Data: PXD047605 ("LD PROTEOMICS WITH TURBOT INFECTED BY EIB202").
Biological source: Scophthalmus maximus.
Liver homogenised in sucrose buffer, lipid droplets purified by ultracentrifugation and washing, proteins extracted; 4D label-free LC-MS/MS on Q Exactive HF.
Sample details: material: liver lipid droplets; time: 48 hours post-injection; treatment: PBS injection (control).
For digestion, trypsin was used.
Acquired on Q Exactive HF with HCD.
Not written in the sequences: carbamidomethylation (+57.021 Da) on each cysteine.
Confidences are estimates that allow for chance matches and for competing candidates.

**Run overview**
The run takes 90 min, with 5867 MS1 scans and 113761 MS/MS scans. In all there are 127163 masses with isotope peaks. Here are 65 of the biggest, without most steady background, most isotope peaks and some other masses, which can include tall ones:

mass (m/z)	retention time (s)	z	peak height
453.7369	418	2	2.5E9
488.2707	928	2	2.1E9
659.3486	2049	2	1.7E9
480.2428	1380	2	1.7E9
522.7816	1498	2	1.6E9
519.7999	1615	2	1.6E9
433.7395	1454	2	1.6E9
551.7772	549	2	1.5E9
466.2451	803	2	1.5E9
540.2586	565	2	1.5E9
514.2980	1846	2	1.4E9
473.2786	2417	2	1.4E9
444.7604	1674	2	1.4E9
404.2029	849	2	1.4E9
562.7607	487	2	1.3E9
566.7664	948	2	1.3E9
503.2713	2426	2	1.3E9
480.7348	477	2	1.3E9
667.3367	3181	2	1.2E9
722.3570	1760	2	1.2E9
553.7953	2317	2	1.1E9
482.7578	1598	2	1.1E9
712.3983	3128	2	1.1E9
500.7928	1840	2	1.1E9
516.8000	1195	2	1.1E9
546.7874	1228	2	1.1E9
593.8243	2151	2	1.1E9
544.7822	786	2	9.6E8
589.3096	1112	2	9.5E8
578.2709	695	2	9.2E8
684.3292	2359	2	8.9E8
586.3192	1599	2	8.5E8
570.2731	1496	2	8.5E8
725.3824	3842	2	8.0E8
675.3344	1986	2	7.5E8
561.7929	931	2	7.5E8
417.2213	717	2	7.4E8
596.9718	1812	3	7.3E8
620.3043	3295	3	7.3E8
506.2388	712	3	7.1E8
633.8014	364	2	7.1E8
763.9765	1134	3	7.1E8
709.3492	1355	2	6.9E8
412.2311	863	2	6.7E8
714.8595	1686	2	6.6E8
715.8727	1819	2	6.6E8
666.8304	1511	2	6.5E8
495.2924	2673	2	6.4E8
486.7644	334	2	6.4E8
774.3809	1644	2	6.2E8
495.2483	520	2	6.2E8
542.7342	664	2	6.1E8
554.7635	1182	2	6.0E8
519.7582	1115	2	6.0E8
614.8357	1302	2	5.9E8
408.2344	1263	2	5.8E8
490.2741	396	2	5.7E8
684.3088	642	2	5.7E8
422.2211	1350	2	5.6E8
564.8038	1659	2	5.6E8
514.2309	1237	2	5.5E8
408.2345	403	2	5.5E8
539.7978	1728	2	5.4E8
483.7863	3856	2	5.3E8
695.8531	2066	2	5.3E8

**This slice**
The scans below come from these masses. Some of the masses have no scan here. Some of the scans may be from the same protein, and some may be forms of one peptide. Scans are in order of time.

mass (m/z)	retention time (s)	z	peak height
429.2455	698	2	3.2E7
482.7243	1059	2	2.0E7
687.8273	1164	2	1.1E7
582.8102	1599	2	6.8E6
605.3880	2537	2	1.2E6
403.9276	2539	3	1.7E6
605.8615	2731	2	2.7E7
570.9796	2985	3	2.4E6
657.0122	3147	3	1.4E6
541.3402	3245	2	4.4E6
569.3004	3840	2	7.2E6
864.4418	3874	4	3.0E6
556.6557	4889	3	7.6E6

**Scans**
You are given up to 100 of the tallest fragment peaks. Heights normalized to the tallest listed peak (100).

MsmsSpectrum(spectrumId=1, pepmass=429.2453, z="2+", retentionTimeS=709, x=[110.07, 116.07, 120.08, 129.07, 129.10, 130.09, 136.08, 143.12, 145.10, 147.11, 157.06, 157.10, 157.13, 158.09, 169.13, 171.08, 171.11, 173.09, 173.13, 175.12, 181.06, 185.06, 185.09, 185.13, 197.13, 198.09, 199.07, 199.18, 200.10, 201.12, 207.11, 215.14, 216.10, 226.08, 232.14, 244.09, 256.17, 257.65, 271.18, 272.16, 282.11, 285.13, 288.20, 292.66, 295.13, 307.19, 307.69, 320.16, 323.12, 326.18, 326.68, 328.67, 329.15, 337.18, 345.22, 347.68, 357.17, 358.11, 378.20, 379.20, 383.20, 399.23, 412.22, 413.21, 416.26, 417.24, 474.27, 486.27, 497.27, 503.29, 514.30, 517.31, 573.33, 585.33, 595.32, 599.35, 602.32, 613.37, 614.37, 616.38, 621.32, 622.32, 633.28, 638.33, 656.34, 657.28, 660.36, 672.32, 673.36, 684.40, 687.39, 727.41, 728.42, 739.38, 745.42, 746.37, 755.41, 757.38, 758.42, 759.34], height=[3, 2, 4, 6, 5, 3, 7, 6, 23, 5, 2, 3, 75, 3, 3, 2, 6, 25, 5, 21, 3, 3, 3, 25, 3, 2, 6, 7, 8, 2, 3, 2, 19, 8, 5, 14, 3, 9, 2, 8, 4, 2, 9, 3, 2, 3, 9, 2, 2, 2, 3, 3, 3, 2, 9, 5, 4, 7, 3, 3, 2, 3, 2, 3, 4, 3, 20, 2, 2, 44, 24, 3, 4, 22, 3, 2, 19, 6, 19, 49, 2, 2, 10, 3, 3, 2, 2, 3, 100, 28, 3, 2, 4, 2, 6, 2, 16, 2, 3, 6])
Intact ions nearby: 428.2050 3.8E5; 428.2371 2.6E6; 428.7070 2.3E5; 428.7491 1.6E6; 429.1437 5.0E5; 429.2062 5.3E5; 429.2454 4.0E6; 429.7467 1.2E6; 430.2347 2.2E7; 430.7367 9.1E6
Interpretation: AIAQELGR, probability 0.70; alternatively ALADAAIGR, probability 0.30
More than one sequence is compatible with the scan.
Labelled peaks, taking the likeliest candidate: 157.13 [a2] | 158.09 [y1-NH3] | 175.12 [y1] | 185.13 [b2] | 232.14 [y2] | 256.17 [b3] | 292.66 [y5-H2O++] | 328.67 [y6-NH3++] | 329.15 [internal-AQE] | 337.18 [y6++] | 345.22 [y3] | 474.27 [y4] | 602.32 [y5] | 656.34 [y6-NH3] | 673.36 [y6]

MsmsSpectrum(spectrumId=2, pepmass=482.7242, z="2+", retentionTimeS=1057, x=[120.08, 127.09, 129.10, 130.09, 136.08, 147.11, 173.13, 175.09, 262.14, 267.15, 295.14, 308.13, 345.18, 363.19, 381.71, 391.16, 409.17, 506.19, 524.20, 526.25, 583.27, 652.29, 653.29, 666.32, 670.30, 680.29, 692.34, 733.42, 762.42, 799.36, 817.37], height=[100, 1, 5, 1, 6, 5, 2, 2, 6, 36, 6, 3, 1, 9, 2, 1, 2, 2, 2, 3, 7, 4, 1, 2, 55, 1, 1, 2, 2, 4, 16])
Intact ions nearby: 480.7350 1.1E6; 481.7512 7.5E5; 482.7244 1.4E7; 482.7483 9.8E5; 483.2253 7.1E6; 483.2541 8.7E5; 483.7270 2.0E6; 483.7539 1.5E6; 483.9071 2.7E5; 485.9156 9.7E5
Interpretation: FFSGYTDK, probability 0.99
Labelled peaks: 120.08 [immonium F] | 129.10 [y1-H2O] | 130.09 [y1-NH3] | 136.08 [immonium Y] | 147.11 [y1] | 262.14 [y2] | 267.15 [a2] | 295.14 [b2] | 308.13 [internal-SGY] | 345.18 [y3-H2O] | 363.19 [y3] | 409.17 [internal-SGYT] | 526.25 [y4] | 583.27 [y5] | 652.29 [y6-H2O] | 670.30 [y6] | 799.36 [y7-H2O] | 817.37 [y7]

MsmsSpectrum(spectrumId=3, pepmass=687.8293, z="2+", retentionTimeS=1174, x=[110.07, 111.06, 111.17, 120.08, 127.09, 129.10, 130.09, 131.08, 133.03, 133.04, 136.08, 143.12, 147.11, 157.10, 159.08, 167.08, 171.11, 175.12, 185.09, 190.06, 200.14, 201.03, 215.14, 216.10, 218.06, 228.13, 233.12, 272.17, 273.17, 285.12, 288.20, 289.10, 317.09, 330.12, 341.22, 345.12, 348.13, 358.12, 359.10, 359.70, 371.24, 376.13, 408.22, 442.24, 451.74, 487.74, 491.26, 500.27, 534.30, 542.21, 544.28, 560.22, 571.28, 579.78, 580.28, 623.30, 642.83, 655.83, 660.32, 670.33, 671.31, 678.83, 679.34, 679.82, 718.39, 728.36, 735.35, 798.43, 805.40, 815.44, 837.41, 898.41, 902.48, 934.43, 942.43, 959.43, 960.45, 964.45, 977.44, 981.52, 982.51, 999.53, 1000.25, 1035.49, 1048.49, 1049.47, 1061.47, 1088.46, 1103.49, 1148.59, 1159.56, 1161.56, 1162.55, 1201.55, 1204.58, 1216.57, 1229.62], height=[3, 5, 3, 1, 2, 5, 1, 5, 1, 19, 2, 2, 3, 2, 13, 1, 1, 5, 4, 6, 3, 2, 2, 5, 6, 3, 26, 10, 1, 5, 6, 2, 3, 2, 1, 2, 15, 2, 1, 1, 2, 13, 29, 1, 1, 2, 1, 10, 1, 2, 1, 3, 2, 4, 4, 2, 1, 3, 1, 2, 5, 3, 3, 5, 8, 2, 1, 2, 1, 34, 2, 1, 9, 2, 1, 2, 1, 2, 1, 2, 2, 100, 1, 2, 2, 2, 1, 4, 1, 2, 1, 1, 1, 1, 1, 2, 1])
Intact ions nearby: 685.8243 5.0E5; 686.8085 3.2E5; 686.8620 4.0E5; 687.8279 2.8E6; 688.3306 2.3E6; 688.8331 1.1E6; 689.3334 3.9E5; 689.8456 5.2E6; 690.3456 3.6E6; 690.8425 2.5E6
Interpretation: SAGCPSPPSYVPR, probability 0.99
Labelled peaks: 131.08 [a2] | 133.04 [immonium C(cam)] | 136.08 [immonium Y] | 157.10 [internal-PS-CO] | 159.08 [b2] | 167.08 [internal-PS-H2O] | 175.12 [y1] | 185.09 [internal-PS] | 190.06 [internal-GC-CO] | 216.10 [b3] | 218.06 [internal-GC] | 272.17 [y2] | 289.10 [internal-AGC] | 345.12 [internal-CPS] | 348.13 [a4] | 358.12 [b4-H2O] | 359.70 [y6++] | 371.24 [y3] | 376.13 [b4] | 408.22 [y7++] | 451.74 [y8++] | 491.26 [y9-H2O++] | 500.27 [y9++] | 534.30 [y4] | 542.21 [b6-H2O] | 544.28 [internal-PPSYV] | 560.22 [b6] | 571.28 [y10-H2O++] | 580.28 [y10++] | 718.39 [y6] | 815.44 [y7] | 902.48 [y8] | 981.52 [y9-H2O] | 999.53 [y9] | 1103.49 [b11] | 1159.56 [y10] | 1216.57 [y11]

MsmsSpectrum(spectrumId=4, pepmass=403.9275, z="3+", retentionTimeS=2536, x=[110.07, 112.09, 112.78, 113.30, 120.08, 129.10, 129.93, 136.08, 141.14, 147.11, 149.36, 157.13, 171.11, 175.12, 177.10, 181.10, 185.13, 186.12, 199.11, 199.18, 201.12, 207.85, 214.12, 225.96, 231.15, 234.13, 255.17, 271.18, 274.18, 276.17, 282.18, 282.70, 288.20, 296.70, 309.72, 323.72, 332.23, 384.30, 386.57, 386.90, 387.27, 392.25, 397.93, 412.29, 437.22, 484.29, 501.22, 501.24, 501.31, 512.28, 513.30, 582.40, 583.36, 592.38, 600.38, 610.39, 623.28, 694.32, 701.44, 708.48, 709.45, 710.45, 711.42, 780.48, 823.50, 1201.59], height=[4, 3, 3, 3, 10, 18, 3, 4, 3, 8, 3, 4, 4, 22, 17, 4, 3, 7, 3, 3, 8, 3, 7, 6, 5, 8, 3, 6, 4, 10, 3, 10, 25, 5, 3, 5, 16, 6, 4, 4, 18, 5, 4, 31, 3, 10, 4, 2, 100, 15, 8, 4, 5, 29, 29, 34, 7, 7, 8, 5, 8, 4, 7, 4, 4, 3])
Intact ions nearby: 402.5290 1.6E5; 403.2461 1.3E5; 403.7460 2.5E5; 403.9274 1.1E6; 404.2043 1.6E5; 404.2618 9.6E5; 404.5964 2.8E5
Interpretation: KLGLPTVNVLR, probability 0.99
Labelled peaks: 112.09 [immonium R-NH3] | 171.11 [internal-LG] | 175.12 [y1] | 181.10 [internal-PT-H2O] | 186.12 [internal-VN-CO] | 199.11 [internal-PT] | 201.12 [internal-TV] | 214.12 [internal-VN] | 255.17 [b5++] | 271.18 [y2-NH3] | 282.18 [b3-NH3] | 288.20 [y2] | 296.70 [b6-H2O++] | 384.30 [a4] | 387.27 [y3] | 397.93 [precursor-H2O+++] | 412.29 [b4] | 484.29 [y4-NH3] | 501.31 [y4] | 582.40 [a6] | 583.36 [y5-NH3] | 592.38 [b6-H2O] | 600.38 [y5] | 610.39 [b6] | 701.44 [y6] | 709.45 [b7] | 780.48 [y7-H2O] | 823.50 [b8]

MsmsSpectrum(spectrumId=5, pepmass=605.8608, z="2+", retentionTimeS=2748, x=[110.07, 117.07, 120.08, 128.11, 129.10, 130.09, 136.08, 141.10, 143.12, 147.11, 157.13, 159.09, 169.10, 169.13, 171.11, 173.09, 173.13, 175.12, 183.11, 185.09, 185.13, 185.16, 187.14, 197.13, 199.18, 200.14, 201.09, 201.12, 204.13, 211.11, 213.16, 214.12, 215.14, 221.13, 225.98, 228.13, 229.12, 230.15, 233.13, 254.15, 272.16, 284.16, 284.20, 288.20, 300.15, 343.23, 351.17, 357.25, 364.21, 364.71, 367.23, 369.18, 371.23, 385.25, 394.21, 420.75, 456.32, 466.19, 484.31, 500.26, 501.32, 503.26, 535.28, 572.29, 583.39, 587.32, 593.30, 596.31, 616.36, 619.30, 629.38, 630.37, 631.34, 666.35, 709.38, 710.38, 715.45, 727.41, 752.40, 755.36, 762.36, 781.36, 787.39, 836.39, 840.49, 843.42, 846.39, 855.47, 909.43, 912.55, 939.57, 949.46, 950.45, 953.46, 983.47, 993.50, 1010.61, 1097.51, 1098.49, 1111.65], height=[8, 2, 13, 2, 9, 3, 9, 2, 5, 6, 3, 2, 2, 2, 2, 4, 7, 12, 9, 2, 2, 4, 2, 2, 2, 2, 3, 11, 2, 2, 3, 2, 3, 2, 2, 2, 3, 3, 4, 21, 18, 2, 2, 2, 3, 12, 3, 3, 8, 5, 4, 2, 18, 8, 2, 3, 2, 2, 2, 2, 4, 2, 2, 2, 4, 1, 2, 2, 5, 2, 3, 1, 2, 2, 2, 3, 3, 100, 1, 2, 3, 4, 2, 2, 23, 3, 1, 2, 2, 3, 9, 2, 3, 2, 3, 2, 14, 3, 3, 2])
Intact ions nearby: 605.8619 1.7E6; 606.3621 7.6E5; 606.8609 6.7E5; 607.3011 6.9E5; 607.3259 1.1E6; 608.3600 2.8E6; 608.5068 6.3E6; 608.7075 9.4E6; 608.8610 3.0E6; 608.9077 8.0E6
Interpretation: VTAVIPEVNIR, probability 0.99
Labelled peaks: 143.12 [internal-AV-CO] | 171.11 [internal-AV] | 173.09 [internal-TA] | 173.13 [a2] | 175.12 [y1] | 183.11 [b2-H2O] | 185.16 [internal-VI-CO] | 200.14 [internal-NI-CO] | 201.12 [b2] | 211.11 [internal-EV-H2O] | 213.16 [internal-VI] | 214.12 [internal-VN] | 228.13 [internal-NI] | 229.12 [internal-EV] | 254.15 [b3-H2O] | 272.16 [b3] | 284.20 [internal-AVI] | 288.20 [y2] | 343.23 [a4] | 364.21 [y6++] | 371.23 [b4] | 385.25 [internal-TAVI] | 420.75 [y7++] | 456.32 [a5] | 484.31 [b5] | 501.32 [y4] | 710.38 [y6-NH3] | 727.41 [y6] | 840.49 [y7] | 939.57 [y8] | 1010.61 [y9] | 1111.65 [y10]

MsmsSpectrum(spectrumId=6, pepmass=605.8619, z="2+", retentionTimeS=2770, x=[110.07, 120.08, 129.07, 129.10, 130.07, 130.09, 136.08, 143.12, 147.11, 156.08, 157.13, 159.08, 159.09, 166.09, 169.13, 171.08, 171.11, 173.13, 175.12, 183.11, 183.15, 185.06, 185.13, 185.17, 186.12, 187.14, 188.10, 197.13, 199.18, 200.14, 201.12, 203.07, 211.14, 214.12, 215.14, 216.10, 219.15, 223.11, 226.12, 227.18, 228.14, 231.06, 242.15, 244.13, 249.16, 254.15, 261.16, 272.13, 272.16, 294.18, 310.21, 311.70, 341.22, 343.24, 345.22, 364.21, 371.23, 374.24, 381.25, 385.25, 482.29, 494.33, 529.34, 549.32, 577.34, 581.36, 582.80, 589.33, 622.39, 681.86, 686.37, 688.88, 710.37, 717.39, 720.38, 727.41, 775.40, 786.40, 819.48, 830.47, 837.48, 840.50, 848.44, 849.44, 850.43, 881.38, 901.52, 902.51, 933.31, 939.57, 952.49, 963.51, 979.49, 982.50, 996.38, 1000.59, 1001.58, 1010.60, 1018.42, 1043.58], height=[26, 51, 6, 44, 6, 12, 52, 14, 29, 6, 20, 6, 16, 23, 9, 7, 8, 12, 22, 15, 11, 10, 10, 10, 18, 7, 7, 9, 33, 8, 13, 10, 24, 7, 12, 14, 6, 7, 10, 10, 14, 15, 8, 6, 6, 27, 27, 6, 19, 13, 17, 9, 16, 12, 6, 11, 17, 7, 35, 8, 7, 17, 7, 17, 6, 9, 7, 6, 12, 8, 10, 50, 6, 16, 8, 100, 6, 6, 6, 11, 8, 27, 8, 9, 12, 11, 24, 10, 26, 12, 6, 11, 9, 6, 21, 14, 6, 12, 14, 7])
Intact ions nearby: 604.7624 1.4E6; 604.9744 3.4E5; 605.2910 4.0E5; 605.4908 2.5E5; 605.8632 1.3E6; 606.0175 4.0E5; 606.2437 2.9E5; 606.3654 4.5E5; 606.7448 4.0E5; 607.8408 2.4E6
Same precursor as scan 5 and at about the same time. Shared peaks include scan 5's b3, b4, y1, y6, y6++, y7, y8 and y9.
Interpretation: VTAVIPEVNIR, probability 0.99
Labelled peaks: 173.13 [a2] | 175.12 [y1] | 183.11 [b2-H2O] | 201.12 [b2] | 254.15 [b3-H2O] | 272.16 [b3] | 310.21 [internal-VIP] | 343.24 [a4] | 364.21 [y6++] | 371.23 [b4] | 381.25 [internal-AVIP] | 385.25 [internal-TAVI] | 581.36 [b6] | 710.37 [y6-NH3] | 727.41 [y6] | 840.50 [y7] | 939.57 [y8] | 1010.60 [y9]

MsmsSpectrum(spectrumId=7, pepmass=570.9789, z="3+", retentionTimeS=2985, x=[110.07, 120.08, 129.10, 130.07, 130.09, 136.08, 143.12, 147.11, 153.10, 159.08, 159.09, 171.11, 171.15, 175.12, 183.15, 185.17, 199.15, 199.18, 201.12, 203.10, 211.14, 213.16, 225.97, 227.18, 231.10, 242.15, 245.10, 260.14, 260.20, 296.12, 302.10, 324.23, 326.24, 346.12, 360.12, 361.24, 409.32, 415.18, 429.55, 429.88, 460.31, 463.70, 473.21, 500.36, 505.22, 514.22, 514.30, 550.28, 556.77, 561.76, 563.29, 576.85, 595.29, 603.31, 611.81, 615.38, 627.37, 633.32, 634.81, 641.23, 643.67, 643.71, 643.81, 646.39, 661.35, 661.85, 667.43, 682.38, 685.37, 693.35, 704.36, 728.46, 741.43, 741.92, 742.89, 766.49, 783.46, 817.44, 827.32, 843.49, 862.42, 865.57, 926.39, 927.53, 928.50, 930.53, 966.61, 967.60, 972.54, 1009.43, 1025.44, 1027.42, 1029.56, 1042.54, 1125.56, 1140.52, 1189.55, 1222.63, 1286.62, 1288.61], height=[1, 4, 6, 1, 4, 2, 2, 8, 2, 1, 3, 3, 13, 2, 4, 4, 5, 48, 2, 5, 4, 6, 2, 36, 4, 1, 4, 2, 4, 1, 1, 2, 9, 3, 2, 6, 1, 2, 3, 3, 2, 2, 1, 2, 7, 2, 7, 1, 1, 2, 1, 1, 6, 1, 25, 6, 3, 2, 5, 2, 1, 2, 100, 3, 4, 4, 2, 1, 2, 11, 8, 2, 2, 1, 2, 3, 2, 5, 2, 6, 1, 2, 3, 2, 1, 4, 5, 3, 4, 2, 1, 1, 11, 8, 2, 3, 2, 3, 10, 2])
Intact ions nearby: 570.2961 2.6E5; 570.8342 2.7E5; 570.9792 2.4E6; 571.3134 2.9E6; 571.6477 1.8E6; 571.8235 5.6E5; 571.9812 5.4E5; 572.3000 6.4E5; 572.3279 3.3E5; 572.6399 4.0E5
Interpretation: LLVVPM[+15.9949]DGSHWVTIK, probability 0.99
Labelled peaks: 110.07 [immonium H] | 129.10 [y1-H2O] | 130.09 [y1-NH3] | 147.11 [y1] | 159.09 [immonium W] | 171.15 [internal-VV-CO] | 185.17 [internal-LV-CO] | 199.15 [internal-VV] | 199.18 [a2] | 201.12 [internal-VT] | 213.16 [internal-LV] | 227.18 [b2] | 245.10 [internal-PM[+15.9949]] | 260.20 [y2] | 326.24 [b3] | 360.12 [internal-PM[+15.9949]D] | 361.24 [y3] | 460.31 [y4] | 595.29 [y10++] | 611.81 [y11-CH4SO++] | 634.81 [y11-H2O++] | 641.23 [internal-PM[+15.9949]DGSH] | 643.81 [y11++] | 646.39 [y5] | 661.35 [y12-CH4SO++] | 661.85 [y12-CH4SO++ isotope] | 693.35 [y12++] | 742.89 [y13++] | 783.46 [y6] | 1042.54 [y9] | 1189.55 [y10] | 1286.62 [y11]

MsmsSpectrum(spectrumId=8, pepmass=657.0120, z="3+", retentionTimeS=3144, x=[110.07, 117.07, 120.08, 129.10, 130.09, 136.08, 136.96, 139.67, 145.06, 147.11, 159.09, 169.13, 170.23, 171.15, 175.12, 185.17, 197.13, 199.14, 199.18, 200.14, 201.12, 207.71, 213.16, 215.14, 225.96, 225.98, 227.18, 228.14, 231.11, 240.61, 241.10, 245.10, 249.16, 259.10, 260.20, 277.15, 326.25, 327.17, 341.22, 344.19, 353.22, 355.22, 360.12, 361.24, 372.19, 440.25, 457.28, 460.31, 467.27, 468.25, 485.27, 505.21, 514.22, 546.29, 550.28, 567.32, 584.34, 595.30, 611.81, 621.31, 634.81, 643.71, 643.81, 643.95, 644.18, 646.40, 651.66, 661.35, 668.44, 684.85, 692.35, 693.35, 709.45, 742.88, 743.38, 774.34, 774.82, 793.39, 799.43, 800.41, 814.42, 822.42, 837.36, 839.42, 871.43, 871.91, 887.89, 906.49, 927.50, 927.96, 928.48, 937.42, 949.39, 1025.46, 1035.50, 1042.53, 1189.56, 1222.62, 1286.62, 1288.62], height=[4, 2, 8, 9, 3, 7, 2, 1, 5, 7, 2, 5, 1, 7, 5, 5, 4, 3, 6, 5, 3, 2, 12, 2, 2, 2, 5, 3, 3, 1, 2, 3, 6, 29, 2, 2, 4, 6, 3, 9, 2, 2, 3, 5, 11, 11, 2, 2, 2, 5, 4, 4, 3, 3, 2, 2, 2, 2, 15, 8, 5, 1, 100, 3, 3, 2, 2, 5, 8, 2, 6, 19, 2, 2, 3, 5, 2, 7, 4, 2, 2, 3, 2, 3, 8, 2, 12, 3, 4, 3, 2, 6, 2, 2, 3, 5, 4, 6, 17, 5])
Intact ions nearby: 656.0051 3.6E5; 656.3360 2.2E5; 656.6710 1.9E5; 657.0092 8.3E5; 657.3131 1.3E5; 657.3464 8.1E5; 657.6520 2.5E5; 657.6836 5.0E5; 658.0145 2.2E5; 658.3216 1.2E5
Compared with scan 7, this peptide measures about 258.10 Da heavier. Shared peaks include that scan's y4, y5, y10, y10++, y11, y11++, y12++ and y13++. Shifted by that mass: scan 7's b2 to 485.27 (b5 here), b3 to 584.34 (b6 here).
Interpretation: SGNLLVVPM[+15.9949]DGSHWVTIK, probability 0.99
Labelled peaks: 110.07 [immonium H] | 117.07 [a2] | 129.10 [y1-H2O] | 130.09 [y1-NH3] | 145.06 [b2] | 147.11 [y1] | 159.09 [immonium W] | 169.13 [internal-VP-CO] | 171.15 [internal-VV-CO] | 185.17 [internal-LV-CO] | 197.13 [internal-VP] | 199.14 [internal-VV] | 199.18 [internal-LL-CO] | 200.14 [internal-NL-CO] | 201.12 [internal-VT] | 213.16 [internal-LV] | 215.14 [internal-TI] | 227.18 [internal-LL] | 228.14 [internal-NL] | 231.11 [a3] | 241.10 [b3-H2O] | 245.10 [internal-PM[+15.9949]] | 259.10 [b3] | 260.20 [y2] | 326.25 [internal-LLV] | 341.22 [internal-NLL] | 344.19 [a4] | 360.12 [internal-PM[+15.9949]D] | 361.24 [y3] | 372.19 [b4] | 460.31 [y4] | 467.27 [b5-H2O] | 468.25 [b5-NH3] | 485.27 [b5] | 567.32 [b6-NH3] | 584.34 [b6] | 595.30 [y10++] | 611.81 [y11-CH4SO++] | 634.81 [y11-H2O++] | 643.81 [y11++] | 646.40 [y5] | 661.35 [y12-CH4SO++] | 684.85 [y12-NH3++] | 693.35 [y12++] | 742.88 [y13++] | 743.38 [y13++ isotope] | 799.43 [y14++] | 927.50 [b9] | 1042.53 [b10] | 1189.56 [y10] | 1222.62 [y11-CH4SO] | 1286.62 [y11]

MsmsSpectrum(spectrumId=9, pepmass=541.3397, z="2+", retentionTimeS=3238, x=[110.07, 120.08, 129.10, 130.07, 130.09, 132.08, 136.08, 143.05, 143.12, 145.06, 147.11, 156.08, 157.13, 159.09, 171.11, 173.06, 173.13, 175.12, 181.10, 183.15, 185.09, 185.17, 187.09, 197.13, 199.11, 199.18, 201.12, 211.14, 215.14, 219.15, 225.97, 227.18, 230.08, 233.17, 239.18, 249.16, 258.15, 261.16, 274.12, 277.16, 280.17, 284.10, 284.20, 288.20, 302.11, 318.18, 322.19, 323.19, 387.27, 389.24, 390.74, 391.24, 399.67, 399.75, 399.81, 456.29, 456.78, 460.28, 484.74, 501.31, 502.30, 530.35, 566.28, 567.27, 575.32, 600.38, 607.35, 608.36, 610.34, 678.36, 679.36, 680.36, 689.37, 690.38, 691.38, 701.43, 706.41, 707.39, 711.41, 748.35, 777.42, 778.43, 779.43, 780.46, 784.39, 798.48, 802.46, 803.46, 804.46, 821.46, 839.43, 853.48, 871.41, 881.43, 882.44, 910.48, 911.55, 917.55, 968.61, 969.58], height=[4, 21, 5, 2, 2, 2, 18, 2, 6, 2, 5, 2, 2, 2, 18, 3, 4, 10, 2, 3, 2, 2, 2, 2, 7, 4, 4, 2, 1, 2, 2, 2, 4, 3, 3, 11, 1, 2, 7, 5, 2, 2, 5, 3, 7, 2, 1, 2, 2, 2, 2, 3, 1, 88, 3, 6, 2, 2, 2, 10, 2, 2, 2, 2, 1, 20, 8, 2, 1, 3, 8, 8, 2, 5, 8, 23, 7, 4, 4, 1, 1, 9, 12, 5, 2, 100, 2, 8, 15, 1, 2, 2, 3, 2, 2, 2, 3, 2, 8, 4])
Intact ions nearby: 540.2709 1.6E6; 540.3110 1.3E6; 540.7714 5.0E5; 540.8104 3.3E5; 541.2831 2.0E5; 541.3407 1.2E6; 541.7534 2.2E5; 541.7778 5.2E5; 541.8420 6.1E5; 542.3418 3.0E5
Against scan 4, this peptide measures about 128.10 Da lighter. Shared peaks include scan 4's y1, y2, y3, y4, y5 and y6. Shifted by that mass: that scan's b4 to 284.20 (b3 here).
Interpretation: LGLPTVNVLR, probability 0.99
Labelled peaks: 143.12 [a2] | 171.11 [b2] | 173.13 [internal-TV-CO] | 175.12 [y1] | 181.10 [internal-PT-H2O] | 183.15 [internal-LP-CO] | 199.11 [internal-PT] | 201.12 [internal-TV] | 211.14 [internal-LP] | 284.20 [b3] | 288.20 [y2] | 387.27 [y3] | 390.74 [y7-H2O++] | 399.75 [y7++] | 456.29 [y8++] | 501.31 [y4] | 600.38 [y5] | 701.43 [y6] | 798.48 [y7]

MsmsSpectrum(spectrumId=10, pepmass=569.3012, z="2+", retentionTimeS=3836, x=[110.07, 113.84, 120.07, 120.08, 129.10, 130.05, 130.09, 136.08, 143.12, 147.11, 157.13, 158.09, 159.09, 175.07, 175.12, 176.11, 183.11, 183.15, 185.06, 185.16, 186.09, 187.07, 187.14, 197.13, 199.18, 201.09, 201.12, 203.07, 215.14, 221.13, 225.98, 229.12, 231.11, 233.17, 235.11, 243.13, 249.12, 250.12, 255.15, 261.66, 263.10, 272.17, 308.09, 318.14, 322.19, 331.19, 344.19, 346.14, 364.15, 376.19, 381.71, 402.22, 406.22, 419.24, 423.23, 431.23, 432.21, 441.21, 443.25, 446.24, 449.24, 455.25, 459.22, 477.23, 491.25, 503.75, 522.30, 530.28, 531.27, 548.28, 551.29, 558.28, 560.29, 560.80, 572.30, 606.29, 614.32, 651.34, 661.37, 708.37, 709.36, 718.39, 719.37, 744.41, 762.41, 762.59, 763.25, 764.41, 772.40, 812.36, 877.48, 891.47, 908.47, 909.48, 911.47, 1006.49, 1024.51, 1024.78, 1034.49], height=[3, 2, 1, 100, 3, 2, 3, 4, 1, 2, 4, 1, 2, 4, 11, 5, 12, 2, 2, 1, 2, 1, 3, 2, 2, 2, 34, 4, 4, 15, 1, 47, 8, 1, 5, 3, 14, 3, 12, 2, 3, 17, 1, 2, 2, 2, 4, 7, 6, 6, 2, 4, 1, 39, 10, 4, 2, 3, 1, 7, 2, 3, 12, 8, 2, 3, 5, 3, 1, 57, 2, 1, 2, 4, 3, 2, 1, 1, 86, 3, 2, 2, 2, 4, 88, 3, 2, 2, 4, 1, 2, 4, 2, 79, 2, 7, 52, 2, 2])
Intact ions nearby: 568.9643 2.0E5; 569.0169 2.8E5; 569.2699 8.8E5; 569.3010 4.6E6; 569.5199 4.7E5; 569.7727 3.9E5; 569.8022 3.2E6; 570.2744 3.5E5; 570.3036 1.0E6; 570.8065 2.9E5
Interpretation: LDFTLEFPR, probability 0.99
Labelled peaks: 120.08 [immonium F] | 158.09 [y1-NH3] | 175.12 [y1] | 187.14 [internal-TL-CO] | 197.13 [internal-TL-H2O] | 201.12 [a2] | 215.14 [internal-TL] | 221.13 [internal-FT-CO] | 229.12 [b2] | 231.11 [internal-FT-H2O] | 235.11 [internal-DF-CO] | 243.13 [internal-LE] | 249.12 [internal-FT] | 255.15 [y2-NH3] | 263.10 [internal-DF] | 272.17 [y2] | 331.19 [y5++] | 346.14 [internal-DFT-H2O] | 364.15 [internal-DFT] | 376.19 [b3] | 381.71 [y6++] | 402.22 [y3-NH3] | 419.24 [y3] | 446.24 [y7-H2O++] | 449.24 [a4] | 455.25 [y7++] | 459.22 [b4-H2O] | 477.23 [b4] | 491.25 [internal-FTLE] | 503.75 [y8-H2O++] | 530.28 [y4-H2O] | 548.28 [y4] | 661.37 [y5] | 744.41 [y6-H2O] | 762.41 [y6] | 891.47 [y7-H2O] | 909.48 [y7] | 1006.49 [y8-H2O] | 1024.51 [y8]

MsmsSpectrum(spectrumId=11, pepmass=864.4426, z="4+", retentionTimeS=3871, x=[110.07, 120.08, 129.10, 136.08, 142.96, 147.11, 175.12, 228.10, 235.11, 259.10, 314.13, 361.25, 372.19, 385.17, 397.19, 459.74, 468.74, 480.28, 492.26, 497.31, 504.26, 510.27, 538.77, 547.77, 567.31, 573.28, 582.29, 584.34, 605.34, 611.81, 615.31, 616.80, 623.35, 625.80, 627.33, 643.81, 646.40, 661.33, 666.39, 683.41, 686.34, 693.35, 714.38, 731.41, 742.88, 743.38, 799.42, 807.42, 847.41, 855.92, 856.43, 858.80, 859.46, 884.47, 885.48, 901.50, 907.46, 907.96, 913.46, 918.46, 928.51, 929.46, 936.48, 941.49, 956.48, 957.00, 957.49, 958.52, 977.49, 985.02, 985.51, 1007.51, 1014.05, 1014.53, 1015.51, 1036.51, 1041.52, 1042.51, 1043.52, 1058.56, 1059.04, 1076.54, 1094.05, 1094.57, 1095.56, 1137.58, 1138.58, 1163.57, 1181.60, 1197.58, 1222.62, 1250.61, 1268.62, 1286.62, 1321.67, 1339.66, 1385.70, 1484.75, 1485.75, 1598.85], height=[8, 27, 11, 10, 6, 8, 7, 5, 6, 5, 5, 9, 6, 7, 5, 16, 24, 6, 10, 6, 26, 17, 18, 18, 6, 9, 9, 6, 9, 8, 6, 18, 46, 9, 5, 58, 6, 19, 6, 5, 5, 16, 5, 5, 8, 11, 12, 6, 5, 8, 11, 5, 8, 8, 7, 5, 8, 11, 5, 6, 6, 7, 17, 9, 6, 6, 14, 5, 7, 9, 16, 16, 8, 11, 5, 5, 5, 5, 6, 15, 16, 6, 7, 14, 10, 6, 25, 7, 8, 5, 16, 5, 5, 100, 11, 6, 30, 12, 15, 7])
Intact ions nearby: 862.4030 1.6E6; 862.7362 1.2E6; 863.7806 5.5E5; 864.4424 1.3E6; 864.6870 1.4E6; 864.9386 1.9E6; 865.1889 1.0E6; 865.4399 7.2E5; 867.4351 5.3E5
Compared with scan 8, this peptide measures about 1485.73 Da heavier. Recurring here: scan 8's y1, y3, y5, y11, y11++, y12++, y13++ and y14++.
Interpretation: ASHTILPSEASSSAFSGNLLVVPM[+15.9949]DGSHWVTIK, probability 0.99
Labelled peaks: 110.07 [immonium H] | 120.08 [immonium F] | 129.10 [y1-H2O] | 147.11 [y1] | 235.11 [internal-FS] | 259.10 [internal-SGN] | 314.13 [internal-PSE] | 361.25 [y3] | 372.19 [internal-SGNL] | 385.17 [internal-PSEA] | 397.19 [b4] | 459.74 [b9-H2O++] | 468.74 [b9++] | 492.26 [b5-H2O] | 504.26 [b10++] | 510.27 [b5] | 538.77 [b11-H2O++] | 547.77 [b11++] | 582.29 [b12-H2O++] | 605.34 [b6-H2O] | 611.81 [y11-CH4SO++] | 623.35 [b6] | 625.80 [b13-H2O++] | 643.81 [y11++] | 646.40 [y5] | 661.33 [b14-H2O++] | 693.35 [y12++] | 742.88 [y13++] | 743.38 [y13++ isotope] | 799.42 [y14++] | 918.46 [b9-H2O] | 929.46 [b19++] | 936.48 [b9] | 941.49 [y17++] | 977.49 [b20-NH3++] | 985.02 [y18++] | 985.51 [y18++ isotope] | 1007.51 [b10] | 1042.51 [y9] | 1043.52 [y9 isotope] | 1058.56 [y19++] | 1076.54 [b11-H2O] | 1094.05 [y20++] | 1094.57 [b11] | 1137.58 [y21++] | 1163.57 [b12-H2O] | 1181.60 [b12] | 1222.62 [y11-CH4SO] | 1250.61 [b13-H2O] | 1268.62 [b13] | 1286.62 [y11] | 1339.66 [b14] | 1385.70 [y12] | 1484.75 [y13] | 1485.75 [y13 isotope]

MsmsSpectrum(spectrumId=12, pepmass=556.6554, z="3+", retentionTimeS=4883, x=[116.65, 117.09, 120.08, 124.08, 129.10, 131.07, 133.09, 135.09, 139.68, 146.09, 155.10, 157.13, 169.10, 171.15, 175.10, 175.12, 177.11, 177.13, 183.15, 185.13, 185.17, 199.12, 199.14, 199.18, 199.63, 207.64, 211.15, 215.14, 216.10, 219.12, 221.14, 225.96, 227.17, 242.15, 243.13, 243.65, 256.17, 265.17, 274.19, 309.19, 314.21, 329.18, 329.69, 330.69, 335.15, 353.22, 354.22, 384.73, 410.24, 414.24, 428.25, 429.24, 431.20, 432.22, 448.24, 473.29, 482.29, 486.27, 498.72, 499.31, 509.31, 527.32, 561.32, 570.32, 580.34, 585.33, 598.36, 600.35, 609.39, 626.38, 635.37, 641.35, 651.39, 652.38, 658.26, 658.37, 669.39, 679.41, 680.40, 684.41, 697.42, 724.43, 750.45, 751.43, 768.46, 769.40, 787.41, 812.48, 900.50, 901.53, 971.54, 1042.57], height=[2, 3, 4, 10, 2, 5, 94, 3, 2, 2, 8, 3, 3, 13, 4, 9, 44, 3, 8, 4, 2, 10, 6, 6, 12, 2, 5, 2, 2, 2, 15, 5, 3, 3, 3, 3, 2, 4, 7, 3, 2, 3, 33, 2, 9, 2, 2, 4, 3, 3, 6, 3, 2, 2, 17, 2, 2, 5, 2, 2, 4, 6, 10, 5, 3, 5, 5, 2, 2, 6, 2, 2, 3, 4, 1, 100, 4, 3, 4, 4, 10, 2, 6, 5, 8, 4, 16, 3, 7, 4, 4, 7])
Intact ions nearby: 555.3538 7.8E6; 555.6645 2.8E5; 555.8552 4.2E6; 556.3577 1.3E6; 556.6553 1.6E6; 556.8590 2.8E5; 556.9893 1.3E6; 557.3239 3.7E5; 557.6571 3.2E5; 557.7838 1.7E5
Interpretation: VVNTLVAALEPLLCR, probability 0.99
Labelled peaks: 157.13 [internal-AL-CO] | 171.15 [a2] | 175.12 [y1] | 183.15 [internal-PL-CO] | 185.13 [internal-AL] | 199.14 [b2] | 199.18 [internal-LL-CO] | 211.15 [internal-PL] | 215.14 [internal-TL] | 216.10 [internal-NT] | 227.17 [internal-LL] | 242.15 [internal-VAA] | 256.17 [internal-AAL] | 329.69 [y5++] | 335.15 [y2] | 414.24 [b4] | 428.25 [internal-VNTL] | 431.20 [y3-NH3] | 448.24 [y3] | 486.27 [y8++] | 509.31 [b5-H2O] | 527.32 [b5] | 561.32 [y4] | 626.38 [b6] | 641.35 [y5-NH3] | 658.37 [y5] | 669.39 [y12-H2O++] | 679.41 [b7-H2O] | 680.40 [b7-NH3] | 697.42 [b7] | 750.45 [b8-H2O] | 751.43 [b8-NH3] | 768.46 [b8] | 769.40 [y6-H2O] | 787.41 [y6] | 900.50 [y7] | 971.54 [y8] | 1042.57 [y9]

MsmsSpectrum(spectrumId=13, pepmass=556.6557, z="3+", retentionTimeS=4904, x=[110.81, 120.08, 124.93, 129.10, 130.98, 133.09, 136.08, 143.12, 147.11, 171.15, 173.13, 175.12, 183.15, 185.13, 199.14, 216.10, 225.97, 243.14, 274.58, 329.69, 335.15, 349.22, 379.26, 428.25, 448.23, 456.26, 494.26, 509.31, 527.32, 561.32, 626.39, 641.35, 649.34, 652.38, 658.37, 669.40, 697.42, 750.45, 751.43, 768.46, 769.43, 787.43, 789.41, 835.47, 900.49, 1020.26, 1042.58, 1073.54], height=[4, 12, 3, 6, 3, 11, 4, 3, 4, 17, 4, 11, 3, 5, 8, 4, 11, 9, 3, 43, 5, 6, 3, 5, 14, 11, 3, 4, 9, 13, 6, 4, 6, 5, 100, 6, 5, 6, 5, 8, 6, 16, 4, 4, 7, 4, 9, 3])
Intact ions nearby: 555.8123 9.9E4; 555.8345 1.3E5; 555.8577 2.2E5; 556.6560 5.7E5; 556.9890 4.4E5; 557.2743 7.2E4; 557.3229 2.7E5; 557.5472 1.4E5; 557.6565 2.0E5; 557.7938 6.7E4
The same precursor as scan 12 and at about the same time. Recurring here: that scan's y1, y2, y3, y4, y5, y5++, y7 and y9.
Interpretation: VVNTLVAALEPLLCR, probability 0.99
Labelled peaks: 171.15 [a2] | 175.12 [y1] | 185.13 [internal-AL] | 199.14 [b2] | 216.10 [internal-NT] | 243.14 [internal-LE] | 329.69 [y5++] | 335.15 [y2] | 428.25 [internal-VNTL] | 448.23 [y3] | 509.31 [b5-H2O] | 527.32 [b5] | 561.32 [y4] | 626.39 [b6] | 641.35 [y5-NH3] | 658.37 [y5] | 697.42 [b7] | 750.45 [b8-H2O] | 751.43 [b8-NH3] | 768.46 [b8] | 900.49 [y7] | 1042.58 [y9]

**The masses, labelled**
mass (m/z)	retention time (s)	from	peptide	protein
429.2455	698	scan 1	AIAQELGR (uncertain)	glucuronosyltransferase (A0A8D3ANA1), if the peptide is right
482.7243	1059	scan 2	FFSGYTDK	glucuronosyltransferase (A0A8D3ANA1)
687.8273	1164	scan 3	SAGCPSPPSYVPR	glucuronosyltransferase (A0A8D3ANA1)
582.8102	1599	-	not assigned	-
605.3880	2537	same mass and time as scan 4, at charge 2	KLGLPTVNVLR	glucuronosyltransferase (A0A8D3ANA1)
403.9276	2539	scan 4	KLGLPTVNVLR	glucuronosyltransferase (A0A8D3ANA1)
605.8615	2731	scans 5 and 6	VTAVIPEVNIR	glucuronosyltransferase (A0A8D3ANA1)
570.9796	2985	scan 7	LLVVPM[+15.9949]DGSHWVTIK	glucuronosyltransferase (A0A8D3ANA1)
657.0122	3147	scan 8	SGNLLVVPM[+15.9949]DGSHWVTIK	glucuronosyltransferase (A0A8D3ANA1)
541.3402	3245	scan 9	LGLPTVNVLR	glucuronosyltransferase (A0A8D3ANA1)
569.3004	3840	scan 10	LDFTLEFPR	glucuronosyltransferase (A0A8D3ANA1)
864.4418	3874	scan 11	ASHTILPSEASSSAFSGNLLVVPM[+15.9949]DGSHWVTIK	glucuronosyltransferase (A0A8D3ANA1)
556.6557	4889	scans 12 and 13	VVNTLVAALEPLLCR	glucuronosyltransferase (A0A8D3ANA1)

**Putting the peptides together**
- Scans 2, 3, 4, 5, 6, 7, 8, 9, 10, 11, 12 and 13: 10 peptides of glucuronosyltransferase (LOC118311775, A0A8D3ANA1). These scans cover residues 58-90, 103-113, 210-220, 230-250, 257-271 and 305-313 of its 569 residues. Scan 1 may belong here too.